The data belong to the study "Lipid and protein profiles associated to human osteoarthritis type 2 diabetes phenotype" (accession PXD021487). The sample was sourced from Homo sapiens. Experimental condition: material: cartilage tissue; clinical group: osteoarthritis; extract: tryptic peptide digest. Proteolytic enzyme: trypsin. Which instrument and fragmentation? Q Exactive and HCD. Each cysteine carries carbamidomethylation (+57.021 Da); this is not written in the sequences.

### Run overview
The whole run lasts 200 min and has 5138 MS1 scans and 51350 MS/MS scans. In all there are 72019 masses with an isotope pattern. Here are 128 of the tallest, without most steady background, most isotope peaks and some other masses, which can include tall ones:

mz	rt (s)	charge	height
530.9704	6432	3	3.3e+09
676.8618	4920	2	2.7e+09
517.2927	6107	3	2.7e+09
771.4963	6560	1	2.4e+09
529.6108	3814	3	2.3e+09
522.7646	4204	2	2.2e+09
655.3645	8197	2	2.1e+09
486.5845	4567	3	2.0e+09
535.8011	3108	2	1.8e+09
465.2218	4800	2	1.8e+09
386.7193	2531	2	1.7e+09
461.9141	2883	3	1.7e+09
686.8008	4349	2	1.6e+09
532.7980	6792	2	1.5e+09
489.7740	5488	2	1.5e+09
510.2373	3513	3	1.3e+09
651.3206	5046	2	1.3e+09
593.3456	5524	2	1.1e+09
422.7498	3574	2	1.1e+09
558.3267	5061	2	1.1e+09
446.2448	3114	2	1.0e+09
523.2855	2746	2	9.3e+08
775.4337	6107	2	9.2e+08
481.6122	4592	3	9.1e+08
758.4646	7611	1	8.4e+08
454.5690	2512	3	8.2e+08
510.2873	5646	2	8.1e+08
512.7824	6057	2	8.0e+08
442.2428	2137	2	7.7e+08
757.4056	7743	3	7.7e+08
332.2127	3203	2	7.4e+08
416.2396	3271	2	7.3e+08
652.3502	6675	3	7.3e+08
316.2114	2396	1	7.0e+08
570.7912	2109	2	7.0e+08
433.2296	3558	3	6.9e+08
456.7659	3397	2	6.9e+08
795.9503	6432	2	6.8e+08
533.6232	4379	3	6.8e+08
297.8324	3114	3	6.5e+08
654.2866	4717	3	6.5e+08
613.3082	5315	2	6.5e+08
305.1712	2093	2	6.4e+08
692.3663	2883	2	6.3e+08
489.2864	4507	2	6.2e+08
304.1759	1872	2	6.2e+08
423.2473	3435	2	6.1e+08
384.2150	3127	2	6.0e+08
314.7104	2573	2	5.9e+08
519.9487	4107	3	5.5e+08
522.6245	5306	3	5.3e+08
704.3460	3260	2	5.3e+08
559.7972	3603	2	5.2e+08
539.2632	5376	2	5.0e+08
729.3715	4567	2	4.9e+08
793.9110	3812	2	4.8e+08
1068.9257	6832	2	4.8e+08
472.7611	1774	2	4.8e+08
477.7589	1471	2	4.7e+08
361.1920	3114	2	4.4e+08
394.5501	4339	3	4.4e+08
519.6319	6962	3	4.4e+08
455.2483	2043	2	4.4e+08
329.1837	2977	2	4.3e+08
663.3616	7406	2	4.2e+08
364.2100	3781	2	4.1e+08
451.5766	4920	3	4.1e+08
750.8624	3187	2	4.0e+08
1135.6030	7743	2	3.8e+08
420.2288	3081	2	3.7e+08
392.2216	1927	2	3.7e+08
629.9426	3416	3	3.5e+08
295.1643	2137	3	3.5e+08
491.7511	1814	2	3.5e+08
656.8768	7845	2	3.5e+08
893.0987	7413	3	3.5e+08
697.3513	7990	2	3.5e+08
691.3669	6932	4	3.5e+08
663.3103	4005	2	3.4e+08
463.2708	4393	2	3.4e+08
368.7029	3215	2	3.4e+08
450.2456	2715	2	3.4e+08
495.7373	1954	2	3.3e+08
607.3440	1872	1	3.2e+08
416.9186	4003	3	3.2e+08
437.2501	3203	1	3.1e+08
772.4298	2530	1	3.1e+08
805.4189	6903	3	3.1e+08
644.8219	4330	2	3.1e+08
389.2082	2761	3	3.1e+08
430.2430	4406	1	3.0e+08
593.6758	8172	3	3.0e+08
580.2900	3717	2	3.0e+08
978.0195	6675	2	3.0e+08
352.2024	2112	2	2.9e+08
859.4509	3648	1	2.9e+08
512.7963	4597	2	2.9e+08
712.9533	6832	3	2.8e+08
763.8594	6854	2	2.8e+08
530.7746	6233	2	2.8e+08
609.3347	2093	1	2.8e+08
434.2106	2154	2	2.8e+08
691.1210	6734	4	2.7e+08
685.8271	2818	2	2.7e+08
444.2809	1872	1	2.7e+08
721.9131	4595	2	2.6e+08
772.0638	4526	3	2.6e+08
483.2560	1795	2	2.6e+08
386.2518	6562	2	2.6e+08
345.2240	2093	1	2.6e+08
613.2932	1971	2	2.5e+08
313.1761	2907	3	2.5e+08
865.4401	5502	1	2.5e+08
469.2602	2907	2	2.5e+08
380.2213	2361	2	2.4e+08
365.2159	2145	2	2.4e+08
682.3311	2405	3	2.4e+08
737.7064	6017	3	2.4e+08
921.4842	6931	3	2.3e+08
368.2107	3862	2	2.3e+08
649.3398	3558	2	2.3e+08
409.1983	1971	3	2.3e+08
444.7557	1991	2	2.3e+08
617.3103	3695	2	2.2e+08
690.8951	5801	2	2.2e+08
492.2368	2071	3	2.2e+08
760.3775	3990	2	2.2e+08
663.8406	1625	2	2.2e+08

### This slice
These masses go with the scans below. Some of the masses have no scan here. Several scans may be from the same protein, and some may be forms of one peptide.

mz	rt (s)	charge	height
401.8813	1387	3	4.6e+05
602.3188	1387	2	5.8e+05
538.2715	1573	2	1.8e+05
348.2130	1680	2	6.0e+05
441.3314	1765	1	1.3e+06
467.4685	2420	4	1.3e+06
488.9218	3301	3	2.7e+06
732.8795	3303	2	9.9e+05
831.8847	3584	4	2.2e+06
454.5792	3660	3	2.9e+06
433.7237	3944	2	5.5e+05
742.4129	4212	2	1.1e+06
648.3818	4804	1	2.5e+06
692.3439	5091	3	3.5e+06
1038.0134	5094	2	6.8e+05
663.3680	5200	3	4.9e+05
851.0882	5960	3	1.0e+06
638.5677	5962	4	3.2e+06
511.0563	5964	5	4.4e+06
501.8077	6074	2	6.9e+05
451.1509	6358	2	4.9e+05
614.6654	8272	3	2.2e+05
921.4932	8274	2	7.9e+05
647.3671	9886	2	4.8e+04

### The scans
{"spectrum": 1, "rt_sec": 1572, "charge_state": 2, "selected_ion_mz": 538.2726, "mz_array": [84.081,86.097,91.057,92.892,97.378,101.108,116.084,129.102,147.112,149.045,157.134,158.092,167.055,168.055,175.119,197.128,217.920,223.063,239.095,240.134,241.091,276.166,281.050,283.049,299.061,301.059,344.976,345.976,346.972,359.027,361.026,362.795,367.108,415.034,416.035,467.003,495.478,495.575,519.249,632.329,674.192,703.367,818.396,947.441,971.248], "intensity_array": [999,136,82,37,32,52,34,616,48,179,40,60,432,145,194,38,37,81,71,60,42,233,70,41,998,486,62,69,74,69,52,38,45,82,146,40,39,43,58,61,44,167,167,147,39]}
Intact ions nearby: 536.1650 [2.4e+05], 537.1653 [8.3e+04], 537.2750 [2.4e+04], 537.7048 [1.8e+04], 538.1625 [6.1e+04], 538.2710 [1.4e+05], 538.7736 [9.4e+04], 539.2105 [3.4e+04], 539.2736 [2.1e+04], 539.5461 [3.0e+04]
Interpretation: KEDALNETR
Match confidence: 99%
Peak annotations:
84.08 imm K-NH3
276.17 y2
175.12 y1
703.37 y6
818.40 y7
947.44 y8
86.10 imm L/I
632.33 y5
240.13 b2-H2O
158.09 y1-NH3
519.25 y4
101.11 a1

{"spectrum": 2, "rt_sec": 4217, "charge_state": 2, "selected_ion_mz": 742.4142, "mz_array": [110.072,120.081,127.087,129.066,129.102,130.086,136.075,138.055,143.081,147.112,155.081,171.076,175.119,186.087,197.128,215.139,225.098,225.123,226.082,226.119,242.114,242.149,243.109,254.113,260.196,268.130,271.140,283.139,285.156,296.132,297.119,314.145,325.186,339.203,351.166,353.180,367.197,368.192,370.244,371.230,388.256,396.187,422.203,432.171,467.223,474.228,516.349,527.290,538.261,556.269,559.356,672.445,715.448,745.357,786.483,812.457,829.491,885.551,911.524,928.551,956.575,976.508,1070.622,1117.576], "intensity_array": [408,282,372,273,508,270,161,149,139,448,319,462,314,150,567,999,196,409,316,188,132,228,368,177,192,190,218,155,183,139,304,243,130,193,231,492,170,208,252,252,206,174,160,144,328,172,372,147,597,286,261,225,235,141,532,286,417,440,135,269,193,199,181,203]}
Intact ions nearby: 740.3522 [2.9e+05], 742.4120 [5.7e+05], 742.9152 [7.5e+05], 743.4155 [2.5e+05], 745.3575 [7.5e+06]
Interpretation: EIQNAVNGVK(+43.01)QIK
Match confidence: 85%
Peak annotations:
215.14 a2
538.26 b5-H2O
129.10 y1-H2O
353.18 b3-H2O
147.11 y1
829.49 y7
225.12 b2-H2O
467.22 b4-H2O
556.27 b5
812.46 y7-NH3
130.09 y1-NH3
928.55 y8
559.36 y4
370.24 y3-H2O
371.23 y3-NH3
314.15 int QNA
715.45 y6
271.14 int VNG
388.26 y3
260.20 y2
285.16 int NAV
911.52 y8-NH3

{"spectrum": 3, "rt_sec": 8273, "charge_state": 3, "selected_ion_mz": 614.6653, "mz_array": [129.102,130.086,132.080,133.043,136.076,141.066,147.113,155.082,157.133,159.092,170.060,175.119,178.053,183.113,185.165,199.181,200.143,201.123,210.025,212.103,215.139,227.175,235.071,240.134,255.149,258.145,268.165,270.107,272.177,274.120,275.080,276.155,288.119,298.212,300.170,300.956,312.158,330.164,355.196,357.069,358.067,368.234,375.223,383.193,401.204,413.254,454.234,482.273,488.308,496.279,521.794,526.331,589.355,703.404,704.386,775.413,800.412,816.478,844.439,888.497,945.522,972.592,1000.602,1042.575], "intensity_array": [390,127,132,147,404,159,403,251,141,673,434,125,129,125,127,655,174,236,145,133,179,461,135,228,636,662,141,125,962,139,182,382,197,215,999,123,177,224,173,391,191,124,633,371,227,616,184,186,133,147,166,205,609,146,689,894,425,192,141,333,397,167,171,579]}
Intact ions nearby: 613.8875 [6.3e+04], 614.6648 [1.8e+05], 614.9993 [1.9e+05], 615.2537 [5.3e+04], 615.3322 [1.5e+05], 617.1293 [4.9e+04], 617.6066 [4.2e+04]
Interpretation: WLLLCNPGLADTIVEK
Match confidence: 99%
Peak annotations:
300.17 b2
272.18 a2
775.41 y7
704.39 y6
159.09 imm W
258.15 y2-H2O
199.18 int LL-CO
375.22 y3
413.25 b3
589.36 y5
1042.58 y10
227.18 int LL
800.41 b6
147.11 y1
945.52 y9
129.10 y1-H2O
276.16 y2
888.50 y8
155.08 int PG
401.20 int LADT
330.16 int DTI
526.33 b4
288.12 int ADT
275.08 int CN
215.14 int TI
521.79 y10(2+)
133.04 imm C(cam)
268.17 int PGL
274.12 int LC
488.31 y4
212.10 int NP
130.09 y1-NH3
270.11 int ADT-H2O

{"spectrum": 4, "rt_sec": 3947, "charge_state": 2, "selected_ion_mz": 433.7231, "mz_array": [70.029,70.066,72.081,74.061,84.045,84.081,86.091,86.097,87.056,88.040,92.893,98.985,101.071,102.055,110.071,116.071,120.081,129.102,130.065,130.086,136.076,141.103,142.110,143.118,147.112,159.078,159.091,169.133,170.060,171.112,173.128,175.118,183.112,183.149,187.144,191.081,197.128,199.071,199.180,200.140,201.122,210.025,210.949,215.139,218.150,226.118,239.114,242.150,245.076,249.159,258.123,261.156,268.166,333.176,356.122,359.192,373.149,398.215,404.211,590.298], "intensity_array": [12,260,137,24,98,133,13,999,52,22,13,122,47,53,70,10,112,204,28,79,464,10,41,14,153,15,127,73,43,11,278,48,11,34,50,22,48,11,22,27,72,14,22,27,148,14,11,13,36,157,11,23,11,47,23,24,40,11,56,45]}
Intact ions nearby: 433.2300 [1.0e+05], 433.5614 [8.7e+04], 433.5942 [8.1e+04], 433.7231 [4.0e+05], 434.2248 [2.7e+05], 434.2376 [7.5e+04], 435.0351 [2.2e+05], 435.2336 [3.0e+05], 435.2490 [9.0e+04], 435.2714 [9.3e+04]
Interpretation: LYWADAK
Match confidence: 90%
Peak annotations:
86.10 imm L/I
136.08 imm Y
129.10 y1-H2O
249.16 a2
147.11 y1
218.15 y2
84.08 imm K-NH3
159.09 imm W
130.09 y1-NH3
201.12 y2-NH3
404.21 y4
333.18 y3
590.30 y5
373.15 int WAD
200.14 y2-H2O
88.04 imm D
258.12 int WA

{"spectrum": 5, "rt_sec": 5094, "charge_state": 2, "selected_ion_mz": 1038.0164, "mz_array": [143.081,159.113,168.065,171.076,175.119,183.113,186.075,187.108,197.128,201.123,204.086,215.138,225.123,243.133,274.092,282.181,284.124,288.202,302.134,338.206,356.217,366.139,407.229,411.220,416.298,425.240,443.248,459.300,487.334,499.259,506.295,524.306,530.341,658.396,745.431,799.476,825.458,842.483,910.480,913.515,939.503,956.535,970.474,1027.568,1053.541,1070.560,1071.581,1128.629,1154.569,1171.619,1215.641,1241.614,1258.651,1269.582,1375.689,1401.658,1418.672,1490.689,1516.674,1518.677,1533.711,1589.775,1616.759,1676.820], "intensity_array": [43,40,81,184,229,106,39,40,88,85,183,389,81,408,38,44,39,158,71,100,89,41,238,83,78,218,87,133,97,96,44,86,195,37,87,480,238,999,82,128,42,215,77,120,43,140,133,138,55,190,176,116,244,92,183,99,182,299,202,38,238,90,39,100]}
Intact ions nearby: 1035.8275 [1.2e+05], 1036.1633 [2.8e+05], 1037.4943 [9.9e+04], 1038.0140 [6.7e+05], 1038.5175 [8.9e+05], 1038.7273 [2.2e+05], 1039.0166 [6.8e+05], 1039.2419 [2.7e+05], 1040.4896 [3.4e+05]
Interpretation: EILSVDCSTNNPSQAK(+43.01)LR
Match confidence: 90%
Peak annotations:
842.48 y7
243.13 b2
215.14 a2
1258.65 y11
825.46 y7-NH3
1533.71 y13
175.12 y1
425.24 b4-H2O
956.54 y8
1516.67 y13-NH3
530.34 y4
1171.62 y10
1418.67 y12
288.20 y2
1070.56 y9
459.30 y3
1241.61 y11-NH3
183.11 int LS-H2O
338.21 b3-H2O
1401.66 y12-NH3
356.22 b3
745.43 y6
443.25 b4
524.31 b5-H2O
201.12 int LS
225.12 b2-H2O
302.13 int SVD
1053.54 y9-NH3
939.50 y8-NH3
187.11 int SV
159.11 int SV-CO
284.12 int SVD-H2O
658.40 y5

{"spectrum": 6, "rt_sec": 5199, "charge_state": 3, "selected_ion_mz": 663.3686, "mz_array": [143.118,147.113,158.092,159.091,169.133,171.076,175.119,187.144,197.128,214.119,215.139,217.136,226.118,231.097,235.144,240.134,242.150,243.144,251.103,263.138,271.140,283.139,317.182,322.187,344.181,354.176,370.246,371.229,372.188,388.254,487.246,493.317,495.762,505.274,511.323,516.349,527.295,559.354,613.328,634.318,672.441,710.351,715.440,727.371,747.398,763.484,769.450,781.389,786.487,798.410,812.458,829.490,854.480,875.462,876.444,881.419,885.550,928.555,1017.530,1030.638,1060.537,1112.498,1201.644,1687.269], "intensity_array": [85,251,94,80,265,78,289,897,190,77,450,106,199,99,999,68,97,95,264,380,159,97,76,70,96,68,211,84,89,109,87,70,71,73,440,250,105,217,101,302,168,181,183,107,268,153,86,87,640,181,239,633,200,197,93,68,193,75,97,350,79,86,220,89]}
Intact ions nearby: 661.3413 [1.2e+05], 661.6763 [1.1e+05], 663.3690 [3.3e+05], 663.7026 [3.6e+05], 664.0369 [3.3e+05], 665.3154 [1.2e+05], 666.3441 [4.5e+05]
Against scan 2, the neutral mass is about 504.27 Da heavier. Recurring here: that scan's y1, y3, y4, y6, y7 and y8. Moved by the same mass: that scan's b5 to 1060.54 (b9 here).
Interpretation: YVNKEIQNAVNGVK(+43.01)QIK
Match confidence: 90%
Peak annotations:
235.14 a2
829.49 y7
263.14 b2
634.32 b5
747.40 b6
147.11 y1
812.46 y7-NH3
559.35 y4
370.25 y3-H2O
854.48 y15-H2O(2+)
875.46 b7
715.44 y6
271.14 int VNG
388.25 y3
372.19 int NKE
371.23 y3-NH3
1060.54 b9
928.56 y8
505.27 b4
354.18 int NKE-H2O

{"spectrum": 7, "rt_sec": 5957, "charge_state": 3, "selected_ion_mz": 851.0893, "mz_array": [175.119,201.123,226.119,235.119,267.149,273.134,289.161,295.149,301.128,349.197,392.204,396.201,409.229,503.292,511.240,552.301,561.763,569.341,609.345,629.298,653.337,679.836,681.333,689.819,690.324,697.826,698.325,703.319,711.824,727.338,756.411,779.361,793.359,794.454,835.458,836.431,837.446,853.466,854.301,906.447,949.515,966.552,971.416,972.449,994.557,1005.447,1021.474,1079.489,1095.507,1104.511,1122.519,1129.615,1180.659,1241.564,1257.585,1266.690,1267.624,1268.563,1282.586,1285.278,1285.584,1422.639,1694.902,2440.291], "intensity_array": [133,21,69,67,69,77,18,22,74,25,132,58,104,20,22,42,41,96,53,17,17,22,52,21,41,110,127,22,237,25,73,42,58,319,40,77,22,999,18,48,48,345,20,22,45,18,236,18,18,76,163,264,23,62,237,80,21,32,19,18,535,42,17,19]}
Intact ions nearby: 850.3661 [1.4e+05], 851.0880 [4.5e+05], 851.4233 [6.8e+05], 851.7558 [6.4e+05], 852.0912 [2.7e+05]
Interpretation: FFTREPQDTYHYLPFSLPHR
Match confidence: 99%
Peak annotations:
853.47 y7
1285.58 b10
966.55 y8
1129.62 y9
711.82 b11(2+)
1257.59 a10
1021.47 b8
1122.52 b9
175.12 y1
392.20 y3-NH3
409.23 y3
273.13 int YH-CO
1104.51 b9-H2O
301.13 int YH
756.41 y6
267.15 a2
226.12 int PQ
235.12 int PH
793.36 b12(2+)
609.35 y5
681.33 b5
906.45 b7
949.52 y8-NH3
1422.64 b11
561.76 b9(2+)
835.46 y7-H2O
1268.56 b10-NH3
511.24 b8(2+)
201.12 int SL
653.34 a5

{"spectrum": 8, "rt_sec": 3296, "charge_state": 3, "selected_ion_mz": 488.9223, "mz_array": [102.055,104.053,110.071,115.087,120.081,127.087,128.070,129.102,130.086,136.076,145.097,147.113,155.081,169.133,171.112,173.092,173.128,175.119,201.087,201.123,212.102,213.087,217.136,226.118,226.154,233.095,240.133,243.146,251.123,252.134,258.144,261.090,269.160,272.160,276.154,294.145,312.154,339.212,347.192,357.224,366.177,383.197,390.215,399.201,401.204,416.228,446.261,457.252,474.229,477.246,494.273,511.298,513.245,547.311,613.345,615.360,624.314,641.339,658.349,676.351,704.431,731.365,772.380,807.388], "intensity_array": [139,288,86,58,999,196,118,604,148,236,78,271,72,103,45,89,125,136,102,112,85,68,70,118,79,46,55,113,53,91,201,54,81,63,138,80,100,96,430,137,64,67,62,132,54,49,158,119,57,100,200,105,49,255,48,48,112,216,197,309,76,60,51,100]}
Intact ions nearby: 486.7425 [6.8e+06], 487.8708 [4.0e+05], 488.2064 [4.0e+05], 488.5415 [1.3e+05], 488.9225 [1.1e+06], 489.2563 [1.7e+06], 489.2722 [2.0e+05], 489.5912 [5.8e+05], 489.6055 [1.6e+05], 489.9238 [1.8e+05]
Interpretation: KNPK(+43.01)FMETVAEK
Match confidence: 90%
Peak annotations:
120.08 imm F
129.10 y1-H2O
347.19 y3
676.35 y6
104.05 imm M
147.11 y1
547.31 y5
641.34 b5-NH3
258.14 y2-H2O
494.27 b4-NH3
446.26 y4
130.09 y1-NH3
102.06 imm E
276.15 y2
173.13 int TV-CO
226.12 b2-NH3
243.15 b2
201.12 int TV
511.30 b4
201.09 int AE
807.39 y7
173.09 int AE-CO
212.10 int NP
269.16 int PK(+43.01)
272.16 int TVA
261.09 int ME
401.20 int ETVA
772.38 b6-NH3
416.23 int PK(+43.01)F
233.10 int ME-CO
171.11 int VA

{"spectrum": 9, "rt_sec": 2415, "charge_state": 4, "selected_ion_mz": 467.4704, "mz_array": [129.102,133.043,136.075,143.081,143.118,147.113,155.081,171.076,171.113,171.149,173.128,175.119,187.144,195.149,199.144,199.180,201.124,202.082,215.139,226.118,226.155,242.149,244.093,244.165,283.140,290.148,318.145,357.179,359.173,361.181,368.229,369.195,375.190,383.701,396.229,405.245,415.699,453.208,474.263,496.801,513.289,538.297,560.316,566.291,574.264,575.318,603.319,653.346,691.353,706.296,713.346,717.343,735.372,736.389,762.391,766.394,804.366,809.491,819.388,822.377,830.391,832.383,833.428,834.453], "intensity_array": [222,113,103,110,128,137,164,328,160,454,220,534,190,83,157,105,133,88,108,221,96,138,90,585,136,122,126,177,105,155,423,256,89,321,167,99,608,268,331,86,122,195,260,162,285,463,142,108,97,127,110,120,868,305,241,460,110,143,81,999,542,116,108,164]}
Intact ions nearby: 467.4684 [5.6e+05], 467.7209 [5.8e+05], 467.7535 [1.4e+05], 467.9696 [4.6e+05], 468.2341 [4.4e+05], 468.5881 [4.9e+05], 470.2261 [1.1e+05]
Interpretation: none found

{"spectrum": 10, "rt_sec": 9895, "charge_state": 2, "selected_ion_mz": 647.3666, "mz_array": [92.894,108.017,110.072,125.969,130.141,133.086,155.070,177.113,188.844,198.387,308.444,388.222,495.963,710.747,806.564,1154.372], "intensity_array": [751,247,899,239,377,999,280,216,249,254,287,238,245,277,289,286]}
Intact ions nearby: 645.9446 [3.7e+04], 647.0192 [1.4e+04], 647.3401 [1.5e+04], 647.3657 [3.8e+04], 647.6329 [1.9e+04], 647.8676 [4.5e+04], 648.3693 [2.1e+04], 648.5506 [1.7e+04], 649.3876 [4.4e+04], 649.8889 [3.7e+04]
Interpretation: none found

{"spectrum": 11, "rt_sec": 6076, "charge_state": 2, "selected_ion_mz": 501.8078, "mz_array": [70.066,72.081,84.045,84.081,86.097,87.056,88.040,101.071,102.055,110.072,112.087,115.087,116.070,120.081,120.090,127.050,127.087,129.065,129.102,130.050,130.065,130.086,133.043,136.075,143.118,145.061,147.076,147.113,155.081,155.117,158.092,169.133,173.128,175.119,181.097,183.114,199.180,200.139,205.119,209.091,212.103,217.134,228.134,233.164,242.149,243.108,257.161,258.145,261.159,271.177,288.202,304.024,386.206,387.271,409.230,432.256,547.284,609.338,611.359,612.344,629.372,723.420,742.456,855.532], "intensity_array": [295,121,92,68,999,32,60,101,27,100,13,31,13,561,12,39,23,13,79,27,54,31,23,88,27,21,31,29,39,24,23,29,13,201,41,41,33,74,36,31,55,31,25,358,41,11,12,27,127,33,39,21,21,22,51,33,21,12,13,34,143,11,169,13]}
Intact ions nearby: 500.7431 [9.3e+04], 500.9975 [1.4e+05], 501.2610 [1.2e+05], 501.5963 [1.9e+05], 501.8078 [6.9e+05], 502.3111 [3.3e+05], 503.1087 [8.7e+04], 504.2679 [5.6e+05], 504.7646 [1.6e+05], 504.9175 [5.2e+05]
Interpretation: FLIQNVLR
Match confidence: 99%
Peak annotations:
86.10 imm L/I
120.08 imm F
233.16 a2
175.12 y1
742.46 y6
629.37 y5
261.16 b2
72.08 imm V
101.07 imm Q
84.05 imm Q-NH3
242.15 int IQ
288.20 y2
612.34 y5-NH3
271.18 y2-NH3
87.06 imm N
158.09 y1-NH3
387.27 y3
112.09 imm R-NH3
855.53 y7
243.11 int QN

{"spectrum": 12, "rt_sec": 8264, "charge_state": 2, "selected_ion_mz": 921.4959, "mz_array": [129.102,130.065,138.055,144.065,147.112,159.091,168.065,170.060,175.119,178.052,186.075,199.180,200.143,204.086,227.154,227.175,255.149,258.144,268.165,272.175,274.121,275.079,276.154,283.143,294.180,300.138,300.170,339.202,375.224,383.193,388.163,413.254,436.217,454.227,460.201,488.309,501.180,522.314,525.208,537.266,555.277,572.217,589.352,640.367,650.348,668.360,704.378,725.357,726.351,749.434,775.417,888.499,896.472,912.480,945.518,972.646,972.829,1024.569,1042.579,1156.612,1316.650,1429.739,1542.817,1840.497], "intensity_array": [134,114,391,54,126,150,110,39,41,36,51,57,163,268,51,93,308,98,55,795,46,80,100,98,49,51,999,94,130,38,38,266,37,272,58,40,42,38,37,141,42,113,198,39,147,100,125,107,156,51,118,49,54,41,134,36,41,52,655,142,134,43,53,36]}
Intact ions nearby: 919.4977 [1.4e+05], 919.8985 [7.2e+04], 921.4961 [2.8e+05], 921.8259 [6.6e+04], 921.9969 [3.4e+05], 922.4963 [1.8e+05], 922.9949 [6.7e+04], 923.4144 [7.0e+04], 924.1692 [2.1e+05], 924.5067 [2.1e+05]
The same neutral mass as scan 3, at another charge and at about the same time. Shared peaks include scan 3's y3, y4, y5, y6, y7, y8, y9 and y10.
Interpretation: WLLLCNPGLADTIVEK
Match confidence: 99%
Peak annotations:
300.17 b2
272.18 a2
1042.58 y10
454.23 int PGLAD
413.25 b3
589.35 y5
159.09 imm W
1156.61 y11
945.52 y9
129.10 y1-H2O
1316.65 y12
375.22 y3
147.11 y1
704.38 y6
775.42 y7
276.15 y2
668.36 b5-H2O
258.14 y2-H2O
339.20 int PGLA
227.18 int LL
275.08 int CN
199.18 int LL-CO
268.17 int PGL
1542.82 y14
1024.57 y10-H2O
888.50 y8
274.12 int LC
1429.74 y13
555.28 int PGLADT
912.48 prec-H2O(2+)
488.31 y4
388.16 int LCN

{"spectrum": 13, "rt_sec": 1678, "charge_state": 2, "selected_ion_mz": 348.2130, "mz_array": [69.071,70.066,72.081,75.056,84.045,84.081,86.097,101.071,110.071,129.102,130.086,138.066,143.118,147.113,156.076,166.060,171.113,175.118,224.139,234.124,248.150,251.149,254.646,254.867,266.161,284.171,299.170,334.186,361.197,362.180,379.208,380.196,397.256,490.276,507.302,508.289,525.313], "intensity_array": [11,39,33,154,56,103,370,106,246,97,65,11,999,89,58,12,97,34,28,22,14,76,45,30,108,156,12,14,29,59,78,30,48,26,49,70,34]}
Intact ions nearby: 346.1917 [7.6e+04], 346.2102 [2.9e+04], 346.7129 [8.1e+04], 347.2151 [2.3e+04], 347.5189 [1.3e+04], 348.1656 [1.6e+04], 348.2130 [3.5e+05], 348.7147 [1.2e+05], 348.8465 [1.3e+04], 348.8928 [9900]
Interpretation: GLAGHLK
Match confidence: 35%
Lower-ranked matches: GLAGLHK (25%)
Peak annotations for the leading candidate:
143.12 a2
86.10 imm L/I
110.07 imm H
84.08 imm K-NH3
171.11 b2
129.10 y1-H2O
147.11 y1
379.21 int LAGH
251.15 int HL
508.29 y5-NH3
130.09 y1-NH3
397.26 y3
254.65 y5-NH3(2+)
525.31 y5
224.14 b3-H2O
299.17 b4

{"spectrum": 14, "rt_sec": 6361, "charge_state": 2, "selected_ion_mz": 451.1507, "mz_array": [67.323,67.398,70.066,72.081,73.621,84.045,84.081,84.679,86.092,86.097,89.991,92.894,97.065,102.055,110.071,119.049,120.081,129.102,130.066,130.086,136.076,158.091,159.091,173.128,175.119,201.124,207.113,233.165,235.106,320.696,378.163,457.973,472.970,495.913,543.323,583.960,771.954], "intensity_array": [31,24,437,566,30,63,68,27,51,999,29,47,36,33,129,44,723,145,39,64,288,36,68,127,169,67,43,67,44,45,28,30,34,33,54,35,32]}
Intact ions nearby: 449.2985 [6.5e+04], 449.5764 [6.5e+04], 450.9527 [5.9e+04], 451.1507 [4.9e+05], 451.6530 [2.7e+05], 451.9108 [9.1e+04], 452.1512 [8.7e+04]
Interpretation: no confident match

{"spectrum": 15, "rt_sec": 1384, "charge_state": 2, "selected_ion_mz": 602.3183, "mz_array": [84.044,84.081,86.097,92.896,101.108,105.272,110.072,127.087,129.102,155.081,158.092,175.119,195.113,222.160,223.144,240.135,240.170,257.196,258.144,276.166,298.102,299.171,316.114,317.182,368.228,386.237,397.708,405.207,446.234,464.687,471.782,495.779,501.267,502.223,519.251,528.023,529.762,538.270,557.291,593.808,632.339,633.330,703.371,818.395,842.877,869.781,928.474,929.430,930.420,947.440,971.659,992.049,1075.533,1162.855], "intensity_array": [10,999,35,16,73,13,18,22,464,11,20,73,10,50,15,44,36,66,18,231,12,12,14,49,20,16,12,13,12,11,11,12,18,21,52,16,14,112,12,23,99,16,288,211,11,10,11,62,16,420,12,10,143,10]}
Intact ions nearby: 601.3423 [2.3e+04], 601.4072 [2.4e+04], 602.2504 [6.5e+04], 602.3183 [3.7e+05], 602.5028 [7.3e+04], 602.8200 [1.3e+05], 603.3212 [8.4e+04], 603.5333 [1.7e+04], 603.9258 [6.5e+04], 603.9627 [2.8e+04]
Against scan 1, the neutral mass is about 128.09 Da heavier. Recurring here: scan 1's y1, y2, y4, y5, y6, y7 and y8.
Interpretation: KKEDALNETR
Match confidence: 99%
Peak annotations:
84.08 imm K-NH3
947.44 y8
703.37 y6
276.17 y2
818.40 y7
1075.53 y9
538.27 y9(2+)
632.34 y5
175.12 y1
101.11 a1
257.20 b2
929.43 y8-H2O
519.25 y4
240.14 int KE-H2O
240.17 b2-NH3
86.10 imm L/I
593.81 prec-NH3(2+)
502.22 y4-NH3
158.09 y1-NH3
368.23 b3-H2O
258.14 int KE
501.27 b4
386.24 b3
930.42 y8-NH3
316.11 int EDA
529.76 y9-NH3(2+)
405.21 y3
298.10 int EDA-H2O
299.17 int ALN
928.47 b8
84.04 imm E-H2O

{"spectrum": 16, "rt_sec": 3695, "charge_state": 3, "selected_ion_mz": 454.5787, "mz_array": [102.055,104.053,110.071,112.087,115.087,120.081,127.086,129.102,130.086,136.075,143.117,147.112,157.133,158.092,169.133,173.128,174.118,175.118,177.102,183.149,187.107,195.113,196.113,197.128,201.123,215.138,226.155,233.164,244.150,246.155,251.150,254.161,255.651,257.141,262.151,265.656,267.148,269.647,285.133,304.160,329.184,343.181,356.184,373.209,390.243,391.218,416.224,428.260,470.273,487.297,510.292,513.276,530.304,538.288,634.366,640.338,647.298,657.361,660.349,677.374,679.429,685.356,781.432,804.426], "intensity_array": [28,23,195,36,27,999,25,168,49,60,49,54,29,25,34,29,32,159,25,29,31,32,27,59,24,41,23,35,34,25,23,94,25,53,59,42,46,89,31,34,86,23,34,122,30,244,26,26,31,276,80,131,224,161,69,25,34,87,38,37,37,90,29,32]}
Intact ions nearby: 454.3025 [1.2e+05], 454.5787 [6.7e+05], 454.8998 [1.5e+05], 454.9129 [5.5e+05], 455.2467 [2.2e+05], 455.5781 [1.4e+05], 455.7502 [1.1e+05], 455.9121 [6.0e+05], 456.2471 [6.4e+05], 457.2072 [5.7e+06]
Interpretation: RPHFFFPK(+43.01)SR
Match confidence: 90%
Peak annotations:
120.08 imm F
391.22 b3
530.30 y4
110.07 imm H
538.29 b4
175.12 y1
513.28 y4-NH3
373.21 b3-H2O
254.16 b2
685.36 b5
269.65 b4(2+)
657.36 a5
510.29 a4
262.15 y2
257.14 y4-NH3(2+)
265.66 y4(2+)
660.35 y5-NH3
677.37 y5
112.09 imm R-NH3
187.11 b3-H2O(2+)
285.13 int HF
196.11 b3(2+)
416.22 y3-NH3
158.09 y1-NH3
343.18 b5(2+)

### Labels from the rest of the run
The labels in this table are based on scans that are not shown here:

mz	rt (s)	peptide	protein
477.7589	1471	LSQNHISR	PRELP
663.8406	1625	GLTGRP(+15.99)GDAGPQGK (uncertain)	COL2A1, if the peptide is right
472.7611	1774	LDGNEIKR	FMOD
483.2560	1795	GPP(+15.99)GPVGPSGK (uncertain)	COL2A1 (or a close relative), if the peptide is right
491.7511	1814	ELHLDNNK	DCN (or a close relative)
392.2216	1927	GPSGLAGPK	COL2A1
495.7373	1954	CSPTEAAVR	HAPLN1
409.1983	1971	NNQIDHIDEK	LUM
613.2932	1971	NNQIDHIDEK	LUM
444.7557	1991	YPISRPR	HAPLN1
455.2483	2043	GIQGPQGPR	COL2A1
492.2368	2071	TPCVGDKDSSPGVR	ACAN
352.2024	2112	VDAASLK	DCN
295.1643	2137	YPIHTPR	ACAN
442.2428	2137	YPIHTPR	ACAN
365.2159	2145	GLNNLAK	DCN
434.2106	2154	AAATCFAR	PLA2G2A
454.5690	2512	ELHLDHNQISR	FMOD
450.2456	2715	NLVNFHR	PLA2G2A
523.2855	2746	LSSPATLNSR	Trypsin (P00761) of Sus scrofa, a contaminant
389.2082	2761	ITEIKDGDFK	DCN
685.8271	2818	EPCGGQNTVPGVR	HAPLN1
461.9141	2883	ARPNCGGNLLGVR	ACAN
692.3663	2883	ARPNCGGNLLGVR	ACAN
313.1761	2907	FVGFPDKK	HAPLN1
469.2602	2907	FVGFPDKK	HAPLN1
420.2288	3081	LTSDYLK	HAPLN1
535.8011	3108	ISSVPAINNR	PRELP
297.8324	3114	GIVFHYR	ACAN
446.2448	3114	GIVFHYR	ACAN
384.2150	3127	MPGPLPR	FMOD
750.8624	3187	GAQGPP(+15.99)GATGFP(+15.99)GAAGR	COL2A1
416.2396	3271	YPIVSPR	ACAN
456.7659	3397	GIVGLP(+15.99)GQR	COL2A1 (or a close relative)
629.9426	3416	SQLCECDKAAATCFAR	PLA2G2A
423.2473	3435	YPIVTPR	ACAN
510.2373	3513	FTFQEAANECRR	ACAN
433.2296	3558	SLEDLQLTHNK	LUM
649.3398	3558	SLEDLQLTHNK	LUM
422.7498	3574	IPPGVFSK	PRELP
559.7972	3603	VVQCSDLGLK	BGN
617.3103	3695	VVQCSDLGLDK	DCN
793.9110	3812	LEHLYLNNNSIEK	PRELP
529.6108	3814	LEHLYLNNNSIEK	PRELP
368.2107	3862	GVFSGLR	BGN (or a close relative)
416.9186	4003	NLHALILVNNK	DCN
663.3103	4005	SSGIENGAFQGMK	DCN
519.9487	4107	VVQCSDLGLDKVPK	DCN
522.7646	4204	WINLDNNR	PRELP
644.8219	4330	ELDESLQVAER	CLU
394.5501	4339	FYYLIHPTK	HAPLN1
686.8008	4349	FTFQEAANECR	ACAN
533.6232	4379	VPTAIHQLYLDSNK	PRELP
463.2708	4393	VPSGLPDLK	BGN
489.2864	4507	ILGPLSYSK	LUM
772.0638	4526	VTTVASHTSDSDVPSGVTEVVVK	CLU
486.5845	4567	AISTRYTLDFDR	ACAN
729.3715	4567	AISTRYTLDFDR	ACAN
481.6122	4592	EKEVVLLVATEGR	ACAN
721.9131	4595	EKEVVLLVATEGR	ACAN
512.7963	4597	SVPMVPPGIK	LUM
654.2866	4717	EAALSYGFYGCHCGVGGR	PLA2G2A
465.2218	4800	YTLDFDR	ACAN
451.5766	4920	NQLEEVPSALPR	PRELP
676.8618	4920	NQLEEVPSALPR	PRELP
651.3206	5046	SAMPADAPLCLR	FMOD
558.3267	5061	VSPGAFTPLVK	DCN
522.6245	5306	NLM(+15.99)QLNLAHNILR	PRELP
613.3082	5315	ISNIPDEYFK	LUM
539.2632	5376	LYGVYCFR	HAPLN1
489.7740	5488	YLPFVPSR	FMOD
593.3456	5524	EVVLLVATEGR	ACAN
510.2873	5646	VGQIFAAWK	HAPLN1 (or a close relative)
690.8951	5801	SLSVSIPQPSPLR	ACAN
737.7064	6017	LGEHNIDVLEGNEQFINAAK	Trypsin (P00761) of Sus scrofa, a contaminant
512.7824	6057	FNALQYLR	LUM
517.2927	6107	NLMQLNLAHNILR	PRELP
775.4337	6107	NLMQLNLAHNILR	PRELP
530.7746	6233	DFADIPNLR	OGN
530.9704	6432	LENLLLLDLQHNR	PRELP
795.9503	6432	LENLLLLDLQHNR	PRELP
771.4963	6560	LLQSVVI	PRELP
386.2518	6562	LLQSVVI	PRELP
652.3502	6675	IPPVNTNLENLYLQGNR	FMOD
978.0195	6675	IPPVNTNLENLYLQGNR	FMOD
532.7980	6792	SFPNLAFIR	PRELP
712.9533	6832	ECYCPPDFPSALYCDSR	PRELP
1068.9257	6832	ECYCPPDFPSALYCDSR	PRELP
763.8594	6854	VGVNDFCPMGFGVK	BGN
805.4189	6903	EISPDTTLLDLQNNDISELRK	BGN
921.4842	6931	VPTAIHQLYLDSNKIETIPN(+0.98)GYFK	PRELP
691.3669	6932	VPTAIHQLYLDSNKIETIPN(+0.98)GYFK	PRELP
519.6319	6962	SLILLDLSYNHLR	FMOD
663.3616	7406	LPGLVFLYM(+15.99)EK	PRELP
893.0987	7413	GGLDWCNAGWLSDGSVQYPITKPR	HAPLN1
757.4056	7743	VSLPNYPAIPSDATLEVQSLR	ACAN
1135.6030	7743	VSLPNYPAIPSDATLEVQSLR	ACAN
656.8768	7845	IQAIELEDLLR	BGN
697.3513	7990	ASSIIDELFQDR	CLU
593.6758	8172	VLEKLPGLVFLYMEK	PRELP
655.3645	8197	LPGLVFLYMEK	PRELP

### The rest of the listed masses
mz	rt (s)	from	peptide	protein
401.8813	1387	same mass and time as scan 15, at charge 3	KKEDALNETR	CLU
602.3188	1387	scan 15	KKEDALNETR	CLU
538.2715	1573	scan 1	KEDALNETR	CLU
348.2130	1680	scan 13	GLAGHLK (only a guess)	GCN1, if the peptide is right
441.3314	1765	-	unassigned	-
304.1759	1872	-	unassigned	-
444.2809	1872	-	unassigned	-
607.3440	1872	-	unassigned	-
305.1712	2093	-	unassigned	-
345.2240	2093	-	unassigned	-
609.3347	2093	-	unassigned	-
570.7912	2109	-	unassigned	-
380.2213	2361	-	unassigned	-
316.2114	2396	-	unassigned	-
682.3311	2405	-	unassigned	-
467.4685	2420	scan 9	unassigned	-
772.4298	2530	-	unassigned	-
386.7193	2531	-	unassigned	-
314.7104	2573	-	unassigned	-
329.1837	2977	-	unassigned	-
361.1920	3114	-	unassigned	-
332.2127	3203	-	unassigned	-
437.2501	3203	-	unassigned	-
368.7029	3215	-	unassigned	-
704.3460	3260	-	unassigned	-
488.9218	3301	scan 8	KNPK(+43.01)FMETVAEK	CLU
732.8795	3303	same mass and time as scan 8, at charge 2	KNPK(+43.01)FMETVAEK	CLU
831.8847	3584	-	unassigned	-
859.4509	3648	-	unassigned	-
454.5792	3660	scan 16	RPHFFFPK(+43.01)SR	CLU
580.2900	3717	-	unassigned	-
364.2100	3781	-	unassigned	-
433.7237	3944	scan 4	LYWADAK	LRP1 (or a close relative)
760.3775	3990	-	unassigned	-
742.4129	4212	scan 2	EIQNAVNGVK(+43.01)QIK	CLU
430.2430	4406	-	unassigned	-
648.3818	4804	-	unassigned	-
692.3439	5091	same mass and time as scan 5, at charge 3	EILSVDCSTNNPSQAK(+43.01)LR	CLU
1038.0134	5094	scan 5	EILSVDCSTNNPSQAK(+43.01)LR	CLU
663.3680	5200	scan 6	YVNKEIQNAVNGVK(+43.01)QIK	CLU
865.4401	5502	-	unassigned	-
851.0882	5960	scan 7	FFTREPQDTYHYLPFSLPHR	CLU
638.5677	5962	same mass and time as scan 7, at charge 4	FFTREPQDTYHYLPFSLPHR	CLU
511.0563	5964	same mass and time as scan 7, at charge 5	FFTREPQDTYHYLPFSLPHR	CLU
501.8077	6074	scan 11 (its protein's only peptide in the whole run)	FLIQNVLR	IARS1 (rests on one peptide)
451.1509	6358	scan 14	unassigned	-
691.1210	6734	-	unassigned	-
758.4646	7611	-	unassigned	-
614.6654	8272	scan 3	WLLLCNPGLADTIVEK	PYGB
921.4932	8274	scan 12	WLLLCNPGLADTIVEK	PYGB
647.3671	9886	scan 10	unassigned	-

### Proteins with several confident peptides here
- Scans 1, 2, 5, 6, 7, 8, 15 and 16: 8 peptides of Clusterin (CLU, P10909). These scans cover residues 41-57, 80-89, 195-224, 307-324 and 426-437 of its 449 residues.